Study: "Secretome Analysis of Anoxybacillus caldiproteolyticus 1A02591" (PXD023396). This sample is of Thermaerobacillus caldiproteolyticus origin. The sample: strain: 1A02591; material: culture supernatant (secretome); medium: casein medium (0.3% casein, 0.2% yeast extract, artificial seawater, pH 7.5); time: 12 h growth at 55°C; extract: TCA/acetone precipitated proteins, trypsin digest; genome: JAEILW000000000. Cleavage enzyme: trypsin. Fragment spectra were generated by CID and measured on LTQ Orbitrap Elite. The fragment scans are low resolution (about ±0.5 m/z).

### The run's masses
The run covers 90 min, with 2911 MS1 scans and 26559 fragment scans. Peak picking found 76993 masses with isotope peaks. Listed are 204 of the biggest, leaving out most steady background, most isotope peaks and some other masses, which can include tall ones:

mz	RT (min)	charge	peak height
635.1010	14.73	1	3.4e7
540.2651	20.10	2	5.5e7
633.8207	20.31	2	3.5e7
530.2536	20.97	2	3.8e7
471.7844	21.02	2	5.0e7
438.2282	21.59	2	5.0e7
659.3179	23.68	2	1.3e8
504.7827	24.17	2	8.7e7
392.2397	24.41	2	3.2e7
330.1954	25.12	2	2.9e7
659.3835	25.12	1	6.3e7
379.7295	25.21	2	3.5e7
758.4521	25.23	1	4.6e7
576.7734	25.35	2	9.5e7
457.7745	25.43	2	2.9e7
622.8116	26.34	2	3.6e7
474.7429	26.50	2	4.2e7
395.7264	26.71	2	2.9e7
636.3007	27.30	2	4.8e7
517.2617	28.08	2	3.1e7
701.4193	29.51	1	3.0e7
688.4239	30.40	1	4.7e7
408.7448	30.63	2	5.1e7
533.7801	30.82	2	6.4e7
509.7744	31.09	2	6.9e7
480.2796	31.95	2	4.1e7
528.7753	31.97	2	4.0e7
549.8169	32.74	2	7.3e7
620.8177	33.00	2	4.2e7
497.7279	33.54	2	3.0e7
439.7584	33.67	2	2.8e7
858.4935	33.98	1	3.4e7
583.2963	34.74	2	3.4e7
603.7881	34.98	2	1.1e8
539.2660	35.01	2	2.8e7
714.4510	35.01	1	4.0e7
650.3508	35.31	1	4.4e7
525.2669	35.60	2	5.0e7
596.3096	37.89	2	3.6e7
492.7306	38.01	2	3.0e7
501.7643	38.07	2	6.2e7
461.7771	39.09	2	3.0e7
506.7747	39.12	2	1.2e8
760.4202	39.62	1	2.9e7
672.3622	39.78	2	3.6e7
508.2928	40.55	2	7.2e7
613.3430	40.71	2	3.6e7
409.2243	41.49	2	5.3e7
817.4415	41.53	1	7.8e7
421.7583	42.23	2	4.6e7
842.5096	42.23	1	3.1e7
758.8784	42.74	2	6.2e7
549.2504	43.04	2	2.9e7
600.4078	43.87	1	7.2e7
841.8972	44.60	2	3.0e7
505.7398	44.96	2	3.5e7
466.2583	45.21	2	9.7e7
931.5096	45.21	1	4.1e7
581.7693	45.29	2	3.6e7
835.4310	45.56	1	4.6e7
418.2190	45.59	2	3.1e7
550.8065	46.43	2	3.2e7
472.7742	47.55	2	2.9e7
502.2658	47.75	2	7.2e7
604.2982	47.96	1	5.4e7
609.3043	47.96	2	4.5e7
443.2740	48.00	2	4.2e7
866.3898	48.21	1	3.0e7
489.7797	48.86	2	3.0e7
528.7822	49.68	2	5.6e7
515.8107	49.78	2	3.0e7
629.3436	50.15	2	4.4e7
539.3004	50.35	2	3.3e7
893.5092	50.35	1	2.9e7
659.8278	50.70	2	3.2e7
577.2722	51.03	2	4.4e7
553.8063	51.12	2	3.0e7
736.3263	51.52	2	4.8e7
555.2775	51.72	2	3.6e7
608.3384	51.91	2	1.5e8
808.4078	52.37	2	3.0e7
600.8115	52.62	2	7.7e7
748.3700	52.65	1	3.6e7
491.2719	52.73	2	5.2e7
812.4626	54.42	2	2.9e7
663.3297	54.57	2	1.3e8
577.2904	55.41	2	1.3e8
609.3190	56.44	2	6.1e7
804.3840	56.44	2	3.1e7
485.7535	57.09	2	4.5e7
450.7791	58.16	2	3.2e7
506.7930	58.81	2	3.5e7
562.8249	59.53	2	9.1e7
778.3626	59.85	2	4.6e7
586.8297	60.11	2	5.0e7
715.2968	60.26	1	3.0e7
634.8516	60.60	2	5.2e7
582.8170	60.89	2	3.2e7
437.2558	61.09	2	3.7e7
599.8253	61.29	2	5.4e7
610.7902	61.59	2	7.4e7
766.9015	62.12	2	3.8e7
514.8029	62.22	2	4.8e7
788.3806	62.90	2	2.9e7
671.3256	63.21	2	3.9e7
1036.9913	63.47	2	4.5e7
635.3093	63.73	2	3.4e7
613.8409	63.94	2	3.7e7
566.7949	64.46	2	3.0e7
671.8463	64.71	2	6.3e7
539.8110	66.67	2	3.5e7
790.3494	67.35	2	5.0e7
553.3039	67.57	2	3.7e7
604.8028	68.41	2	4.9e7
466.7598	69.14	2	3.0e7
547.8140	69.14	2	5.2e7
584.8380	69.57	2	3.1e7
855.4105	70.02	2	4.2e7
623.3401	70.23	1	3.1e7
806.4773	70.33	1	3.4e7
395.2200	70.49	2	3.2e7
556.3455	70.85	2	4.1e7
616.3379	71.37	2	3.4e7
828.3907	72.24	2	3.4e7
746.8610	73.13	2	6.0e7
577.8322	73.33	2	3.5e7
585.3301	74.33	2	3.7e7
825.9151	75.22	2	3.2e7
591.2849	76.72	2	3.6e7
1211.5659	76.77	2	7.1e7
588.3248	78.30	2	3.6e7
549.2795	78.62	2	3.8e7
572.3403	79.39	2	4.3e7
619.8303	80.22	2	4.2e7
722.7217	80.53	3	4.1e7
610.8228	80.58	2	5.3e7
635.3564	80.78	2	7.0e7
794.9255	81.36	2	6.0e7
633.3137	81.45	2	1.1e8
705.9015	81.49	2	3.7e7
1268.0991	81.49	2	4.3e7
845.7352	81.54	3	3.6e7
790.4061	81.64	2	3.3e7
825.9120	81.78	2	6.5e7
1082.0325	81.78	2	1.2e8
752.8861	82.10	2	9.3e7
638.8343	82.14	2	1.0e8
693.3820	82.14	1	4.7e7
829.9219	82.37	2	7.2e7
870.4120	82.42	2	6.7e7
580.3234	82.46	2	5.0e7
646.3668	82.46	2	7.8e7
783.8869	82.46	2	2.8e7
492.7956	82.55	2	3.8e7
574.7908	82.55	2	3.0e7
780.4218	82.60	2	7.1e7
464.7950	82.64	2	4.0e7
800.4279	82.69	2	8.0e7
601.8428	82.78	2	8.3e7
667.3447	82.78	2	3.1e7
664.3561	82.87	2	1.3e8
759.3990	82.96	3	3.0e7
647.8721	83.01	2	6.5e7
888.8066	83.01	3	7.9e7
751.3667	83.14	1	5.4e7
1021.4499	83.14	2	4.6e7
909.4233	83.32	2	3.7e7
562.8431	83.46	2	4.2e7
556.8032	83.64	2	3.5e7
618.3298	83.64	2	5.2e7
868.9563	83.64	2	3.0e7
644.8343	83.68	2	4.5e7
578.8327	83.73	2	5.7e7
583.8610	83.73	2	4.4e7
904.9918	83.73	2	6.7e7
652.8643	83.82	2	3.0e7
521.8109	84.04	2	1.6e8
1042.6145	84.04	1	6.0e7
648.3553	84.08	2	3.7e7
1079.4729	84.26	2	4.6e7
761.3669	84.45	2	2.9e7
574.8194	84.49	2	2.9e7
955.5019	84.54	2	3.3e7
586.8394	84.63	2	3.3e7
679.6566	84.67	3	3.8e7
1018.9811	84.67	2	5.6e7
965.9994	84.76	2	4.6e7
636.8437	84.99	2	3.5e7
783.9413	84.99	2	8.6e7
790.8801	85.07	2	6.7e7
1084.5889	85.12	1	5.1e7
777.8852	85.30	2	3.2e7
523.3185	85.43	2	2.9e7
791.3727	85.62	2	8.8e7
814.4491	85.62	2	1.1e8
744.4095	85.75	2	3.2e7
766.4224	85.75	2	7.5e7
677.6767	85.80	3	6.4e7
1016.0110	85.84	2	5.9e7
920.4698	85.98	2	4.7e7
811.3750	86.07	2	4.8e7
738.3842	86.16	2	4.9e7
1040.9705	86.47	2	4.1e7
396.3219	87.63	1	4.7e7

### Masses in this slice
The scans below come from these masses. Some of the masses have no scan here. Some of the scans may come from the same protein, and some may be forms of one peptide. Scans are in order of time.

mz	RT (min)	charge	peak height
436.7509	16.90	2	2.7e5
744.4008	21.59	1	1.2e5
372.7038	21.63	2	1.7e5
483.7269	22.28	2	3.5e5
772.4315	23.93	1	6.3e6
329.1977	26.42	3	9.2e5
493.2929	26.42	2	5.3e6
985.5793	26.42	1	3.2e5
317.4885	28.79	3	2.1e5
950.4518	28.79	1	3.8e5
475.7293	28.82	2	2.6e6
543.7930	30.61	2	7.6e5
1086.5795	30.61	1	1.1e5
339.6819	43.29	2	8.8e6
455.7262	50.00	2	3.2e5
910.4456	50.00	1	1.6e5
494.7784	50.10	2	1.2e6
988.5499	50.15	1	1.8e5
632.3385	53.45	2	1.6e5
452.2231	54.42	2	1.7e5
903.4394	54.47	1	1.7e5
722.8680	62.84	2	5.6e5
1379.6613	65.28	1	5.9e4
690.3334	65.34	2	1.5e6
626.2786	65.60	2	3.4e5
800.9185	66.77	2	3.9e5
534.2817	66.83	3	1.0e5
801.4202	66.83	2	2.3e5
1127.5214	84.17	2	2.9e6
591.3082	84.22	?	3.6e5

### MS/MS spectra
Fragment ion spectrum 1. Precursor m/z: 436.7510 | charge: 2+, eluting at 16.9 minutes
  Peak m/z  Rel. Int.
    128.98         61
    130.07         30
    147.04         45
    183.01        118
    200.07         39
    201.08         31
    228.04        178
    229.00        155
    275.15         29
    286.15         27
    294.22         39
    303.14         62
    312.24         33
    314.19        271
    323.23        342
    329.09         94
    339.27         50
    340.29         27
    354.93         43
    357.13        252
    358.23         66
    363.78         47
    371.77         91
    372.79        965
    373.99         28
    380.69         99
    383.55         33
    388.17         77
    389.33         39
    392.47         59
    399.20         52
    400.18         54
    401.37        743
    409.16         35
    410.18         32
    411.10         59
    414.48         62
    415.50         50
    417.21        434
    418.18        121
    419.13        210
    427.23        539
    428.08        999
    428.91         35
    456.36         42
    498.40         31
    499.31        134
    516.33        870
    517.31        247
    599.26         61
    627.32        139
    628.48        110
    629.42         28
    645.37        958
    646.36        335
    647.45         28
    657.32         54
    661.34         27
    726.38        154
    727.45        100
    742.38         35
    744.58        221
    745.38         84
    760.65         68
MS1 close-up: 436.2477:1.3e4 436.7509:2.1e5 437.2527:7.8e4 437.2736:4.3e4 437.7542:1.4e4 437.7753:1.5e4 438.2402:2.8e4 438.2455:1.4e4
Peak identities: precursor-H2O²⁺ = 428.08 | y6²⁺ = 372.79 | y5 = 645.37 | y4 = 516.33 | y7²⁺ = 401.37 | y3 = 417.21 | y5²⁺ = 323.23 | y5 M+1 = 646.36 | y5-H2O²⁺ = 314.19 | b4 = 357.13 | y4 M+1 = 517.31 | y6 = 744.58 | b3 = 228.04 | b7 = 726.38 | y5-H2O = 627.32 | y4-NH3 = 499.31 | y3 M+1 = 418.18 | y6 M+1 = 745.38 | b4 M+1 = 358.23 | y2 = 303.14 | b2 = 128.98 | y3-NH3 = 400.18 | y3-H2O = 399.20 | y1 = 147.04 | b5 = 456.36 | a3 = 200.07 | y2-NH3 = 286.15
Rank 1: AGVEVNRK
Posterior probability: 99%

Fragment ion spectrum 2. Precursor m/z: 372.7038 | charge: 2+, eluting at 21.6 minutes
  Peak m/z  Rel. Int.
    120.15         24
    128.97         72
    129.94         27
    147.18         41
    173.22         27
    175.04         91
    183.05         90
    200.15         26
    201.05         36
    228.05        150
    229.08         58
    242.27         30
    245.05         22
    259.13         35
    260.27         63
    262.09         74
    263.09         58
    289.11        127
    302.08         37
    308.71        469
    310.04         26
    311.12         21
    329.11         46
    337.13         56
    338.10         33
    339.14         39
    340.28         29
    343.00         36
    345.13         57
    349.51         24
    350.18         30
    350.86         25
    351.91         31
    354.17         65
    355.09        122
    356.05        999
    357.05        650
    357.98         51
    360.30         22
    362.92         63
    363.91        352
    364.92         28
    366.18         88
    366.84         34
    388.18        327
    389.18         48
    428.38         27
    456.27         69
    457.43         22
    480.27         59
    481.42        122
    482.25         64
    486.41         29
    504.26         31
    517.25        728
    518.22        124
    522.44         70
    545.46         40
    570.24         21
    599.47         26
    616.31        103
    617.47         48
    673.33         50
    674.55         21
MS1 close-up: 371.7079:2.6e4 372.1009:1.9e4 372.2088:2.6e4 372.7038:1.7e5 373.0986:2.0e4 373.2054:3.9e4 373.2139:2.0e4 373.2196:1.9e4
Compared with scan 1, the neutral mass is about 128.09 Da lighter. Recurring here: scan 1's b2, b3 and b5. Shifted by that mass: that scan's y2 to 175.04 (y1 here), y3 to 289.11 (y2 here), y4 to 388.18 (y3 here), y5 to 517.25 (y4 here), y6 to 616.31 (y5 here).
Peak identities: y4 = 517.25 | y5²⁺ = 308.71 | precursor-H2O²⁺ = 363.91 | y3 = 388.18 | b3 = 228.05 | y2 = 289.11 | y4 M+1 = 518.22 | y5 = 616.31 | y1 = 175.04 | b2 = 128.97 | b5 = 456.27 | y6 = 673.33 | y3 M+1 = 389.18 | y5 M+1 = 617.47 | b4-H2O = 339.14 | a3 = 200.15 | b5 M+1 = 457.43 | b6 = 570.24
Rank 1: AGVEVNR
Posterior probability: 99%

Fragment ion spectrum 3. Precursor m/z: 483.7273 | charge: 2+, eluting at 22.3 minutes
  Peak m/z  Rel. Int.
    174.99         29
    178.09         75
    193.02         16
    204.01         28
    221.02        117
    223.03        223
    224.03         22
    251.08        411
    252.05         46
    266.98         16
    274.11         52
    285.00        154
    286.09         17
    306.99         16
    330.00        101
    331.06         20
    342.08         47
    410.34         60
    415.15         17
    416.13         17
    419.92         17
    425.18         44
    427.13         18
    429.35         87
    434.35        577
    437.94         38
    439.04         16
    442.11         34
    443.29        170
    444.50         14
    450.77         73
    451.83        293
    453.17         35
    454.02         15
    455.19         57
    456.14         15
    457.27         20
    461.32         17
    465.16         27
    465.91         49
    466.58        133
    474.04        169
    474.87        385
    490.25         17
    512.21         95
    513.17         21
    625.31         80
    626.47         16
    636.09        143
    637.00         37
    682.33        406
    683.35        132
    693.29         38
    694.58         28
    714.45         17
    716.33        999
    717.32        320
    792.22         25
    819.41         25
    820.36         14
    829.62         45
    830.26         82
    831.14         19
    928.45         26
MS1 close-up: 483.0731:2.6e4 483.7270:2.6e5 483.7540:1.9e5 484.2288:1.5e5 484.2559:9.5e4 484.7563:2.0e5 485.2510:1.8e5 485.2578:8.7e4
Peak identities: y6 = 682.33 | precursor-H2O²⁺ = 474.87 | b2 = 285.00 | y6 M+1 = 683.35 | y4 = 512.21 | y5 = 625.31 | y7²⁺ = 410.34 | b4 = 455.19 | b3 = 342.08 | y3 = 425.18 | y1 = 174.99 | y7 = 819.41 | b7 = 792.22 | y4 M+1 = 513.17 | y5 M+1 = 626.47 | b4 M+1 = 456.14 | y7 M+1 = 820.36
Rank 1: M[Oxidation]HGLSYSR
Posterior probability: 99%

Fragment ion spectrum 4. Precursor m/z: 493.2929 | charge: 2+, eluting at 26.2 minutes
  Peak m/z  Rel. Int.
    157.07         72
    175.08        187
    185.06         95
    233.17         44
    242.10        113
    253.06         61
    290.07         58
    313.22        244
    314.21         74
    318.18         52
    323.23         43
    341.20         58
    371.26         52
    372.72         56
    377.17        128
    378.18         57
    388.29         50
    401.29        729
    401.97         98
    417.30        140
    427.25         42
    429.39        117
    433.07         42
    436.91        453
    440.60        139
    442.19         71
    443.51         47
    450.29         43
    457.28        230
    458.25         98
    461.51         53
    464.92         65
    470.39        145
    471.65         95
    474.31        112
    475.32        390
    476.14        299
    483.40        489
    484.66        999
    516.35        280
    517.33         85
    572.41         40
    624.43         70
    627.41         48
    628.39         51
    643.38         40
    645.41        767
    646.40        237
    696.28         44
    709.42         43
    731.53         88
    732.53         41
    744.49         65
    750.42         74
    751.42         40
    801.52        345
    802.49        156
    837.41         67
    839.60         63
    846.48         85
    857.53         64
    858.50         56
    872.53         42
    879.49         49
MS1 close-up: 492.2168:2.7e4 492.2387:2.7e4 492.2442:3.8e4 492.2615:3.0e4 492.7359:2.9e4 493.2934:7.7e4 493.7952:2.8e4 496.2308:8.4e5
Compared with scan 1, this peptide measures about 113.08 Da heavier. Recurring here: that scan's y3, y4, y5, y6, y6²⁺ and y7²⁺. Moved by the same mass: scan 1's b2 to 242.10 (b3 here), b3 to 341.20 (b4 here), b4 to 470.39 (b5 here), b7 to 839.60 (b8 here).
Peak identities: precursor-H2O²⁺ = 484.66 | y5 = 645.41 | y7²⁺ = 401.29 | y8²⁺ = 436.91 | y7 = 801.52 | y4 = 516.35 | a4 = 313.22 | y5 M+1 = 646.40 | y7 M+1 = 802.49 | b5 = 470.39 | y3 = 417.30 | b3 = 242.10 | b2 = 185.06 | y4 M+1 = 517.33 | a2 = 157.07 | y6 = 744.49 | b8 = 839.60 | b4 = 341.20 | y6²⁺ = 372.72 | y5-NH3 = 628.39 | y5-H2O = 627.41 | y8 = 872.53
Rank 1: LAGVEVNRK
Posterior probability: 99%

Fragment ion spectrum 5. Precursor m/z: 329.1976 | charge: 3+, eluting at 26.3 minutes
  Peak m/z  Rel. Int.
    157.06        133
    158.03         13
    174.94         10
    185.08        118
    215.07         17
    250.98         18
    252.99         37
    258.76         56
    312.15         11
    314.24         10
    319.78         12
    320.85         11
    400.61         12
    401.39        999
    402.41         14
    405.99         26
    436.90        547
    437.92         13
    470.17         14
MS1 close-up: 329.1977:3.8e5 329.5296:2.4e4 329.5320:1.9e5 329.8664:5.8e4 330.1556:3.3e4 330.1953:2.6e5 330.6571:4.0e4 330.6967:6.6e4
Same neutral mass as scan 4, at another charge and at about the same time. The peaks in common include scan 4's b2, y7²⁺ and y8²⁺.
Peak identities: y7²⁺ = 401.39 | y8²⁺ = 436.90 | a2 = 157.06 | b2 = 185.08 | y4²⁺ = 258.76
Rank 1: LAGVEVNRK
Posterior probability: 90%

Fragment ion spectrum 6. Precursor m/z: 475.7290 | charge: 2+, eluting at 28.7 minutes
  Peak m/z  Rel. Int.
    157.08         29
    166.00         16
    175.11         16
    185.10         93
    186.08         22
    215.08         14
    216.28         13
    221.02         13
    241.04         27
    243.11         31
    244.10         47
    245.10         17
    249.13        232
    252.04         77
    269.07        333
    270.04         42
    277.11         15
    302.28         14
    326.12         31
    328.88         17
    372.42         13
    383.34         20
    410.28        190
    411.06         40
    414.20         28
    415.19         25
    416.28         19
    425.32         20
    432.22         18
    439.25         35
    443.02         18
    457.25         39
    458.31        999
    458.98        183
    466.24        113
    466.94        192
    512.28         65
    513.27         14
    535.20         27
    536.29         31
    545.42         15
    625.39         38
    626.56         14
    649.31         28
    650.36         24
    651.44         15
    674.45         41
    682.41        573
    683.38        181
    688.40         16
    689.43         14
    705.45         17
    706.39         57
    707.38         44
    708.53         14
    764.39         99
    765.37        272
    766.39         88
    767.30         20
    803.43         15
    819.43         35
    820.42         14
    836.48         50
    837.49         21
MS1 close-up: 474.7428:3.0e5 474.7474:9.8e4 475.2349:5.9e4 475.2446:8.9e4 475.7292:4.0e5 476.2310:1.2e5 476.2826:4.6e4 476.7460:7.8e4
Relative to scan 3, this peptide measures about 16.00 Da lighter. The peaks in common include that scan's y3, y4, y5, y6, y7 and y7²⁺. Moved by the same mass: that scan's b2 to 269.07, b3 to 326.12, b4 to 439.25.
Peak identities: y6 = 682.41 | b2 = 269.07 | precursor-H2O²⁺ = 466.94 | y7²⁺ = 410.28 | y6 M+1 = 683.38 | y4 = 512.28 | y2-H2O = 244.10 | y5 = 625.39 | b4 = 439.25 | y7 = 819.43 | b3 = 326.12 | y1-H2O = 157.08 | y3 = 425.32 | y5 M+1 = 626.56 | y7 M+1 = 820.42 | y4 M+1 = 513.27
Rank 1: MHGLSYSR
Posterior probability: 99%

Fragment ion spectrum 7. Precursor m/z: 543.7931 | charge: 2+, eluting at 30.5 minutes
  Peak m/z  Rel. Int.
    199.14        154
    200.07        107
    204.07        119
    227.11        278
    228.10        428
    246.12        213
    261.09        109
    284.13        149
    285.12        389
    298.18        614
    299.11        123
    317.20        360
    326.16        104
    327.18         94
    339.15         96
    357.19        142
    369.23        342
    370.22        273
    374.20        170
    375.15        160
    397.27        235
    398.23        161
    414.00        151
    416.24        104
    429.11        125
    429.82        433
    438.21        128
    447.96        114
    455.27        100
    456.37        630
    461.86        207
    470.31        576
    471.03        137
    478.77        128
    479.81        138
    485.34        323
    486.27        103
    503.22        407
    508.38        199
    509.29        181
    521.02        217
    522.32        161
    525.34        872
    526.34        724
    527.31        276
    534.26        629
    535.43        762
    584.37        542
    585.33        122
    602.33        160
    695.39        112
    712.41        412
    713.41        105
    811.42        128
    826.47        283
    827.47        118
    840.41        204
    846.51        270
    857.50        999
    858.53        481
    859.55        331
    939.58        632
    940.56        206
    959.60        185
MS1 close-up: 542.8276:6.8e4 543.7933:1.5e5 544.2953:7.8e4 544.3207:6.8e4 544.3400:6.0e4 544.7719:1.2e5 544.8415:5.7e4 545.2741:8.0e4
Peak identities: b8 = 939.58 | b8²⁺ = 470.31 | b5 = 584.37 | b2 = 228.10 | b6 = 712.41 | y4 = 503.22 | b4 = 485.34 | b7 = 826.47 | b8 M+1 = 940.56 | y5 = 602.33 | b3 = 357.19 | b7 M+1 = 827.47 | b6-NH3 = 695.39 | y2 = 261.09 | b3-H2O = 339.15
Rank 1: VKEQVQNIE
Posterior probability: 99%

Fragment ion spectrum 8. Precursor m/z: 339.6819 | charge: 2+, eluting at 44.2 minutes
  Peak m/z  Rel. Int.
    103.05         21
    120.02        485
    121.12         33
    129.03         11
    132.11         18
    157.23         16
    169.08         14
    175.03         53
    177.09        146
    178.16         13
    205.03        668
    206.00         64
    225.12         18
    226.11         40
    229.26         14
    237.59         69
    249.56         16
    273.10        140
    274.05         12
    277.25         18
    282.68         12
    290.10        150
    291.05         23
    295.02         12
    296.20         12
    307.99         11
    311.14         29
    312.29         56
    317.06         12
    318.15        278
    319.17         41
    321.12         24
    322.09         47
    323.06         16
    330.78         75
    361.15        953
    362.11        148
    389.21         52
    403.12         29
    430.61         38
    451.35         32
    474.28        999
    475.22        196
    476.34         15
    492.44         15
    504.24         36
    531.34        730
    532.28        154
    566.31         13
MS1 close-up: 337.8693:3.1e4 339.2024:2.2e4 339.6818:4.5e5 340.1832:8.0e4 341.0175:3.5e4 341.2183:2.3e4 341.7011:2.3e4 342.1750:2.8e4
Peak identities: no ion series assigned
Rank 1: unassigned

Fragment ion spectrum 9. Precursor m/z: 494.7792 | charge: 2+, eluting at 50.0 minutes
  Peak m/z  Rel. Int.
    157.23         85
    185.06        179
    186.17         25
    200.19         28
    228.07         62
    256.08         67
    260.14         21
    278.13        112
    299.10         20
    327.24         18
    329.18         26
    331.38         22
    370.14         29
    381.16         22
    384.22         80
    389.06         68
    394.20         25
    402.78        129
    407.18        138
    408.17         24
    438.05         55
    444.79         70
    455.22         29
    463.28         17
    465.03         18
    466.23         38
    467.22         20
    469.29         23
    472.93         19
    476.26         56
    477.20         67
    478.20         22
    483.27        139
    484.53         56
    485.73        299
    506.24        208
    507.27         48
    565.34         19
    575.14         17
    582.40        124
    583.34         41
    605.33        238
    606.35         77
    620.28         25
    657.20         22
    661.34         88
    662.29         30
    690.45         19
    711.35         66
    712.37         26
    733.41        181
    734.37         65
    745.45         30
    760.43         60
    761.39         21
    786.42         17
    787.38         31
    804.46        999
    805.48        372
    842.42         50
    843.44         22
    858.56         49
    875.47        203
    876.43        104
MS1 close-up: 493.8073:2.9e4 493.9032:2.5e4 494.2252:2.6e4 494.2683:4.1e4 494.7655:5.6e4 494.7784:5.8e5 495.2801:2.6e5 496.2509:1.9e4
Peak identities: y7 = 804.46 | y7 M+1 = 805.48 | precursor-H2O²⁺ = 485.73 | y5 = 605.33 | y4 = 506.24 | y8 = 875.47 | y6 = 733.41 | b2 = 185.06 | b5 = 483.27 | y3 = 407.18 | y7²⁺ = 402.78 | b6 = 582.40 | y2 = 278.13 | y8 M+1 = 876.43 | a2 = 157.23 | b4 = 384.22 | y5 M+1 = 606.35 | b3 = 256.08 | b7 = 711.35 | y6 M+1 = 734.37 | a3 = 228.07 | b8 = 842.42 | y4 M+1 = 507.27 | b6 M+1 = 583.34 | b5-NH3 = 466.23 | y7-NH3 = 787.38 | b7 M+1 = 712.37 | y3 M+1 = 408.17 | b8 M+1 = 843.44 | y2-H2O = 260.14 | b6-NH3 = 565.34 | y7-H2O = 786.42
Rank 1: IAAQVVEMK
Posterior probability: 99%

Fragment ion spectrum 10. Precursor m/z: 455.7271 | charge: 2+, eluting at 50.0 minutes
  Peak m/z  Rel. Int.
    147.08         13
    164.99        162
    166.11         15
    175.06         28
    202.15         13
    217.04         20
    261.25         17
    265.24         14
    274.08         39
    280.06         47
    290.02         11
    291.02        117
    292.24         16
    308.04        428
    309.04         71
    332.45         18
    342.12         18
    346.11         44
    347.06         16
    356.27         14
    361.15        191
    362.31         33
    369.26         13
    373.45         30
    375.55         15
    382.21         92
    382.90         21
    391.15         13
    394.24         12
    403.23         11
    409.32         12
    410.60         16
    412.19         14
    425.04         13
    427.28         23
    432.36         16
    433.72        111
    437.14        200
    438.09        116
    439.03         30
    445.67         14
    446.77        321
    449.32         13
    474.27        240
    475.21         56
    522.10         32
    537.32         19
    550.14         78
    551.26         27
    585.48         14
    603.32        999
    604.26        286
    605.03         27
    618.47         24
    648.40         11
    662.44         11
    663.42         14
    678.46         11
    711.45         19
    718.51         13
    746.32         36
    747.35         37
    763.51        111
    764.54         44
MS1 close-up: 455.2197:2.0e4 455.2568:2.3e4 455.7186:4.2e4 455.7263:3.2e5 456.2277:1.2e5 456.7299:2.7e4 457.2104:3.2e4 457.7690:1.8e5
Peak identities: y5 = 603.32 | b2 = 308.04 | precursor-H2O²⁺ = 446.77 | y5 M+1 = 604.26 | y4 = 474.27 | b3 = 437.14 | y3 = 361.15 | b2-NH3 = 291.02 | y6 = 763.51 | y6²⁺ = 382.21 | b4 = 550.14 | y4 M+1 = 475.21 | a2 = 280.06 | y6 M+1 = 764.54 | y2 = 274.08 | y6-NH3 = 746.32 | y3 M+1 = 362.31 | a4 = 522.10 | y1 = 175.06 | b4 M+1 = 551.26
Rank 1: FC[Carbamidomethyl]EISVR
Posterior probability: 99%

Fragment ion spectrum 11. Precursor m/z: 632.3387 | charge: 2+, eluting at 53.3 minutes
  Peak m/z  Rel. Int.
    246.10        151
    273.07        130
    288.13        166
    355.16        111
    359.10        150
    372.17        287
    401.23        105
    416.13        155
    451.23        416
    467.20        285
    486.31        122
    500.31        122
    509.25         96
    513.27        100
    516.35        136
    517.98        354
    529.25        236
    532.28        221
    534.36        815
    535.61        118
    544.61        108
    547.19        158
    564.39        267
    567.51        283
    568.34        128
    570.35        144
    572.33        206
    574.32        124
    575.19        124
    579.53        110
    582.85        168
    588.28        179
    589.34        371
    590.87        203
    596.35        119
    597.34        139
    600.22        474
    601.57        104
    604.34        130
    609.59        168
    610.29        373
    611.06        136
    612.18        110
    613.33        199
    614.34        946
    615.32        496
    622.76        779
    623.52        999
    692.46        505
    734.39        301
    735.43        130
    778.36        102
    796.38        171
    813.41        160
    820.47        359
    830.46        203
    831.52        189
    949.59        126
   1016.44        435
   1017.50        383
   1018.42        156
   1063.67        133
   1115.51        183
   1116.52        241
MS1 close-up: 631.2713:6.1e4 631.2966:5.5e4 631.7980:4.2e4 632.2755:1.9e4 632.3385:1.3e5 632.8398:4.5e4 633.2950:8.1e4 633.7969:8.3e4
Peak identities: precursor-H2O²⁺ = 623.52 | y6 = 692.46 | y3 = 451.23 | y7 = 820.47 | y4 = 564.39 | y9²⁺ = 532.28 | b5 = 572.33 | b8-NH3 = 796.38 | y10²⁺ = 582.85 | y2 = 288.13 | b8 = 813.41 | y9 = 1063.67 | y8 = 949.59
Rank 1: VTNEQGAIYLR
Posterior probability: 99%

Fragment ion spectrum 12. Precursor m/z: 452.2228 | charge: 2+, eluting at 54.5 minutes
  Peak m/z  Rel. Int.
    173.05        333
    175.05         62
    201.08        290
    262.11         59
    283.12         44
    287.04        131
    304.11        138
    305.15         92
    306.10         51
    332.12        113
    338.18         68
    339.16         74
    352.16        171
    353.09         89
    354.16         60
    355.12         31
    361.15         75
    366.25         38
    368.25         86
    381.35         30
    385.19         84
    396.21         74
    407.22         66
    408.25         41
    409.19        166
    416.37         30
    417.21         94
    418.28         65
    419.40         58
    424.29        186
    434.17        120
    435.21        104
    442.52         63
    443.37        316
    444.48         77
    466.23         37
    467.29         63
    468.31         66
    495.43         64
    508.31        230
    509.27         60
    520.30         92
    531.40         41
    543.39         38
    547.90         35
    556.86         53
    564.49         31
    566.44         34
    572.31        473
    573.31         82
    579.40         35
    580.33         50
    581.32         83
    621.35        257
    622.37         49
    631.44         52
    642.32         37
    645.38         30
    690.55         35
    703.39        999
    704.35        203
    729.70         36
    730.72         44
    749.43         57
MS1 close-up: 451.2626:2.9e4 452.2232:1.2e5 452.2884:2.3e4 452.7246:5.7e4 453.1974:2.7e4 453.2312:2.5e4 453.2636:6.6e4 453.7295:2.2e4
Peak identities: y5 = 703.39 | y4 = 572.31 | a2 = 173.05 | precursor-H2O²⁺ = 443.37 | b2 = 201.08 | y5 M+1 = 704.35 | y5²⁺ = 352.16 | y3 = 409.19 | a3 = 304.11 | b3 = 332.12 | y4 M+1 = 573.31 | y2 = 338.18 | y1 = 175.05
Rank 1: SLMYAYR
Posterior probability: 95%

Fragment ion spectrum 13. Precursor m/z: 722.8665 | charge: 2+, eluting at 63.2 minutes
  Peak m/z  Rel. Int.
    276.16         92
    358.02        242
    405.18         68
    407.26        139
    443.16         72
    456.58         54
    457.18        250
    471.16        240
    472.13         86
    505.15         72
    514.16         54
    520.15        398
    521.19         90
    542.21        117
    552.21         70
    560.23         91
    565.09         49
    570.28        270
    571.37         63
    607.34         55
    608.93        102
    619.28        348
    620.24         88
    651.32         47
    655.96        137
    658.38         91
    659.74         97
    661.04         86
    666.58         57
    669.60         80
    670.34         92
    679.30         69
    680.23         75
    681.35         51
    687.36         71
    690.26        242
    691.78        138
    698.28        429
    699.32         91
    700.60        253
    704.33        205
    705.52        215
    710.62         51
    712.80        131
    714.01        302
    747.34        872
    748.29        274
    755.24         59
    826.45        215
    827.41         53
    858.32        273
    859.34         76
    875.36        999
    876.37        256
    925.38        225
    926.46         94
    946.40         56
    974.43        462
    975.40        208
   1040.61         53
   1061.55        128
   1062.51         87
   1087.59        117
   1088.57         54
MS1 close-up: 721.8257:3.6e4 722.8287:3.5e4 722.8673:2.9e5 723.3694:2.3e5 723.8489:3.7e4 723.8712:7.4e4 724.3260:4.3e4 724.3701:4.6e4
Peak identities: y8 = 875.36 | y7 = 747.34 | y9 = 974.43 | b6 = 698.28 | y4 = 520.15 | y5 = 619.28 | precursor-H2O²⁺ = 714.01 | y7 M+1 = 748.29 | y8-NH3 = 858.32 | b5 = 570.28 | y8 M+1 = 876.37 | b3 = 358.02 | y6 = 690.26 | b4 = 471.16 | b9 = 925.38 | b8 = 826.45 | y9 M+1 = 975.40 | a5 = 542.21 | y10 = 1087.59 | y11²⁺ = 608.93 | b9 M+1 = 926.46 | y2 = 276.16 | a6 = 670.34 | b6 M+1 = 699.32 | y4 M+1 = 521.19 | y5 M+1 = 620.24 | b4 M+1 = 472.13 | y8-NH3 M+1 = 859.34 | b6-H2O = 680.23 | a4 = 443.16 | b5-H2O = 552.21 | y3 = 405.18 | b5 M+1 = 571.37 | b7 = 755.24 | y10 M+1 = 1088.57 | b8 M+1 = 827.41
Rank 1: IDELVQGAVDETR
Posterior probability: 99%

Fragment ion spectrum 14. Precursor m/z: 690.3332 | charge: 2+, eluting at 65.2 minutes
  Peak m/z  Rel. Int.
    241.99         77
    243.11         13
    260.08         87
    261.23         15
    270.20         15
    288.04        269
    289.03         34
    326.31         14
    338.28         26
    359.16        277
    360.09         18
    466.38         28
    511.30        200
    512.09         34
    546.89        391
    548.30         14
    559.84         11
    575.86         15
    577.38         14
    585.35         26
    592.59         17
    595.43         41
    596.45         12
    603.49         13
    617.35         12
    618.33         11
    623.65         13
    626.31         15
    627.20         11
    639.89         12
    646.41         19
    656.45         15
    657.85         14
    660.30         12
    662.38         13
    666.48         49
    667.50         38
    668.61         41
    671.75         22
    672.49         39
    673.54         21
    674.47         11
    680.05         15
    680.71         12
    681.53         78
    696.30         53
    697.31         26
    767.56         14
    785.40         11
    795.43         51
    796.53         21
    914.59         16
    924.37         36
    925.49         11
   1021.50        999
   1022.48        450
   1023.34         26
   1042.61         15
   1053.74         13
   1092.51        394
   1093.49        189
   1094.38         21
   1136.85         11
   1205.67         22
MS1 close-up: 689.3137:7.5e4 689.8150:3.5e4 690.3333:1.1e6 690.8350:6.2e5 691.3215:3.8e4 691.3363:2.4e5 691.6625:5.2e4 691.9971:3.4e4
Peak identities: y8 = 1021.50 | y8 M+1 = 1022.48 | y9 = 1092.51 | y9²⁺ = 546.89 | b3 = 359.16 | b2 = 288.04 | y8²⁺ = 511.30 | y9 M+1 = 1093.49 | a2 = 260.08 | precursor-H2O²⁺ = 681.53 | y5 = 696.30 | y6 = 795.43 | b6-H2O = 666.48 | y4 = 595.43 | y7 = 924.37 | y3 = 466.38 | b5 = 585.35 | y5 M+1 = 697.31 | y2 = 338.28 | b10 = 1205.67 | y6 M+1 = 796.53 | b3 M+1 = 360.09 | y4 M+1 = 596.45 | y7 M+1 = 925.49
Rank 1: TWAPEVTEQYR
Posterior probability: 99%

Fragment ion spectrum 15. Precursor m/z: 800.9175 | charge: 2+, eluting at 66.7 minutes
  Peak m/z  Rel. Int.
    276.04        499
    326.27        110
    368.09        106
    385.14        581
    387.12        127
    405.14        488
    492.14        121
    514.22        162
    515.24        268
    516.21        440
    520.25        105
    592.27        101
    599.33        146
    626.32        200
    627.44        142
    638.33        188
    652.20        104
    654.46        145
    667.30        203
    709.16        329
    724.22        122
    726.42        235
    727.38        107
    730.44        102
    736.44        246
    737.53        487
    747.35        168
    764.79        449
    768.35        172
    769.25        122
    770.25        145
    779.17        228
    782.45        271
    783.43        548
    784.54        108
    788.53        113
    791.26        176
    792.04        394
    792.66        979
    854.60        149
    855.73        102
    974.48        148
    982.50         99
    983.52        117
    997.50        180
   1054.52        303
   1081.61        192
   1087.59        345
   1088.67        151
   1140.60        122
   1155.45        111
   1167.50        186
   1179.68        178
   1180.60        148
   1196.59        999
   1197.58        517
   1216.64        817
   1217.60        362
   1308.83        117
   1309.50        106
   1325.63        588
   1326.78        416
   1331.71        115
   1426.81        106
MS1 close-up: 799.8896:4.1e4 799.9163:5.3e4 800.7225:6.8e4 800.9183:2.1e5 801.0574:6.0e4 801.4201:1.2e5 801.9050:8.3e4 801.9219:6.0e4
Compared with scan 13, this peptide measures about 156.10 Da heavier. The peaks in common include that scan's y2, y3, y4, y7, y9 and y10. Moved by the same mass: scan 13's b3 to 514.22 (b4 here), b5 to 726.42 (b6 here), b8 to 982.50 (b9 here), b9 to 1081.61 (b10 here).
Peak identities: b11 = 1196.59 | y11 = 1216.64 | b12 = 1325.63 | b3 = 385.14 | b11 M+1 = 1197.58 | y2 = 276.04 | y3 = 405.14 | b12 M+1 = 1326.78 | precursor-H2O²⁺ = 792.04 | y11 M+1 = 1217.60 | y10 = 1087.59 | b6 = 726.42 | b10 = 1081.61 | y7 = 747.35 | b4 = 514.22 | y10 M+1 = 1088.67 | y9 = 974.48 | a5 = 599.33 | y3-H2O = 387.12 | y12 = 1331.71 | b6 M+1 = 727.38 | b3-NH3 = 368.09 | y4 = 520.25 | b9 = 982.50
Rank 1: RIDELVQGAVDETR
Posterior probability: 99%

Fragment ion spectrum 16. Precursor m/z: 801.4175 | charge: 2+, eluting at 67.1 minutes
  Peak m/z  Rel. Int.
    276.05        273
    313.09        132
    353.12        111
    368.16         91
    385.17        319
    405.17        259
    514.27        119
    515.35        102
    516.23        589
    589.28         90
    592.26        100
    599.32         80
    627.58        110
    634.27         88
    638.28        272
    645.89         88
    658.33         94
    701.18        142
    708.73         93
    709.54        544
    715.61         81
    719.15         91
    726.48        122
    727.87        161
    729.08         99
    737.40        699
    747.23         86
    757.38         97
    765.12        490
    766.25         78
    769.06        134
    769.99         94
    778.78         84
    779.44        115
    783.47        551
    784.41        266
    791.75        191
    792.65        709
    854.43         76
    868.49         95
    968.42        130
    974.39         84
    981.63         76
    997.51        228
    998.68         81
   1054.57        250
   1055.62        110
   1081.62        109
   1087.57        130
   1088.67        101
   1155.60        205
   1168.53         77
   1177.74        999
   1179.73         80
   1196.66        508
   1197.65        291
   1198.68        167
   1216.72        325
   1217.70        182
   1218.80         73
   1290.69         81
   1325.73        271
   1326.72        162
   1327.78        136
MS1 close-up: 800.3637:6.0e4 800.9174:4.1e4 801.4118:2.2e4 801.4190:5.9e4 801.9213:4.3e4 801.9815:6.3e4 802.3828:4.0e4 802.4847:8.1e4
Peak identities: b6-NH3 = 709.54 | b11 = 1196.66 | y11 = 1216.72 | b3 = 385.17 | b11 M+1 = 1197.65 | y2 = 276.05 | b12 = 1325.73 | y3 = 405.17 | precursor-H2O²⁺ = 791.75 | y11 M+1 = 1217.70 | b12 M+1 = 1326.72 | y10 = 1087.57 | b6 = 726.48 | b4 = 514.27 | b5 = 627.58 | b10 = 1081.62 | y10 M+1 = 1088.67 | b3-NH3 = 368.16 | y7 = 747.23 | y9 = 974.39 | a5 = 599.32 | a11 = 1168.53 | b7 = 854.43
Rank 1: RIDELVQGAVDETR picked at isotope +1
Posterior probability: 99%

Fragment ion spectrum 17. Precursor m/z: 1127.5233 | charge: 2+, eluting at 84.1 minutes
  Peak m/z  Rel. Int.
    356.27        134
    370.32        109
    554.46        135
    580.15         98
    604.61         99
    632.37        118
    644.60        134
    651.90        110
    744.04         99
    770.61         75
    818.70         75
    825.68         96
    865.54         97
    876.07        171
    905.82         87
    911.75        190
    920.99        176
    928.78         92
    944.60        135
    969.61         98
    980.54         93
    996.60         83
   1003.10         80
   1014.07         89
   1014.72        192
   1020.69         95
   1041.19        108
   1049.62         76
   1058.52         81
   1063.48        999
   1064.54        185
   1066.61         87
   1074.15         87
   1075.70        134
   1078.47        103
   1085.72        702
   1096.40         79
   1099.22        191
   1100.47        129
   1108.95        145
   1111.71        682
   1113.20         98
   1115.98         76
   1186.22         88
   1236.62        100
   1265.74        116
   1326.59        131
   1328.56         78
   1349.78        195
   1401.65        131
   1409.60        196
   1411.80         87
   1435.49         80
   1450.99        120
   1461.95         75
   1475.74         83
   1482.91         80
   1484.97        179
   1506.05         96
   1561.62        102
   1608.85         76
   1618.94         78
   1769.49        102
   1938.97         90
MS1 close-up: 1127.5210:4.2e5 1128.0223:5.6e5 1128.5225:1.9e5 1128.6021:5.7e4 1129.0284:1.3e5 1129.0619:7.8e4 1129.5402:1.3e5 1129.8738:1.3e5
Peak identities: no ion series assigned
Rank 1: no reliable match

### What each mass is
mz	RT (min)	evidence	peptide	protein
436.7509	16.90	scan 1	AGVEVNRK	rplT
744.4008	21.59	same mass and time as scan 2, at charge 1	AGVEVNR	rplT
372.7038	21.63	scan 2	AGVEVNR	rplT
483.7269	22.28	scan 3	M[Oxidation]HGLSYSR	rplT
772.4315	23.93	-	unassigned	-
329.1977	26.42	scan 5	LAGVEVNRK	rplT
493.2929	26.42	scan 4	LAGVEVNRK	rplT
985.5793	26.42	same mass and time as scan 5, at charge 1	LAGVEVNRK	rplT
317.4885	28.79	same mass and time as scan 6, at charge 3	MHGLSYSR	rplT
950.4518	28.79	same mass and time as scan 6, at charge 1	MHGLSYSR	rplT
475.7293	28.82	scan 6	MHGLSYSR	rplT
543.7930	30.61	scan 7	VKEQVQNIE	Uncharacterized protein (TIGR00255 family) (A0A7V9Z4U1)
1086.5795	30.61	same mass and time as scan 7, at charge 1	VKEQVQNIE	Uncharacterized protein (TIGR00255 family) (A0A7V9Z4U1)
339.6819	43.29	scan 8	unassigned	-
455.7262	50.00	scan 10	FC[Carbamidomethyl]EISVR	Uncharacterized protein (TIGR00255 family) (A0A7V9Z4U1)
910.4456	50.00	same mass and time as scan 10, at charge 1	FC[Carbamidomethyl]EISVR	Uncharacterized protein (TIGR00255 family) (A0A7V9Z4U1)
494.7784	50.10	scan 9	IAAQVVEMK	Uncharacterized protein (TIGR00255 family) (A0A7V9Z4U1)
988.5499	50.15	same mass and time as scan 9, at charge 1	IAAQVVEMK	Uncharacterized protein (TIGR00255 family) (A0A7V9Z4U1)
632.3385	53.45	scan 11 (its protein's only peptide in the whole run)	VTNEQGAIYLR	murA (rests on one peptide)
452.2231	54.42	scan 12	SLMYAYR	rplT
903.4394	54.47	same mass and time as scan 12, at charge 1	SLMYAYR	rplT
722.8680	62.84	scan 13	IDELVQGAVDETR	Uncharacterized protein (TIGR00255 family) (A0A7V9Z4U1)
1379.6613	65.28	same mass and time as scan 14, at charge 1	TWAPEVTEQYR	Uncharacterized protein (TIGR00255 family) (A0A7V9Z4U1)
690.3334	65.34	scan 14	TWAPEVTEQYR	Uncharacterized protein (TIGR00255 family) (A0A7V9Z4U1)
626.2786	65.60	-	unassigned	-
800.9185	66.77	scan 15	RIDELVQGAVDETR	Uncharacterized protein (TIGR00255 family) (A0A7V9Z4U1)
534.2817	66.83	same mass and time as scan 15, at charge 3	RIDELVQGAVDETR	Uncharacterized protein (TIGR00255 family) (A0A7V9Z4U1)
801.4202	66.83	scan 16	RIDELVQGAVDETR picked at isotope +1	Uncharacterized protein (TIGR00255 family) (A0A7V9Z4U1)
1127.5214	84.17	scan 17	unassigned	-
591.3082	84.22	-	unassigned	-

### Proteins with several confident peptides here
- Scans 1, 2, 3, 4, 5, 6 and 12: 5 peptides of Large ribosomal subunit protein bL20 (rplT, A0A7V9Z4F7, Thermaerobacillus caldiproteolyticus). These scans cover residues 42-48, 71-78 and 85-93 of its 119 residues.
- Scans 7, 9, 10, 13, 14, 15 and 16: 6 peptides of Uncharacterized protein (TIGR00255 family) (HNR31_000819, A0A7V9Z4U1, Thermaerobacillus caldiproteolyticus). These scans cover residues 31-37, 175-185, 191-204, 269-277 and 283-291 of its 291 residues.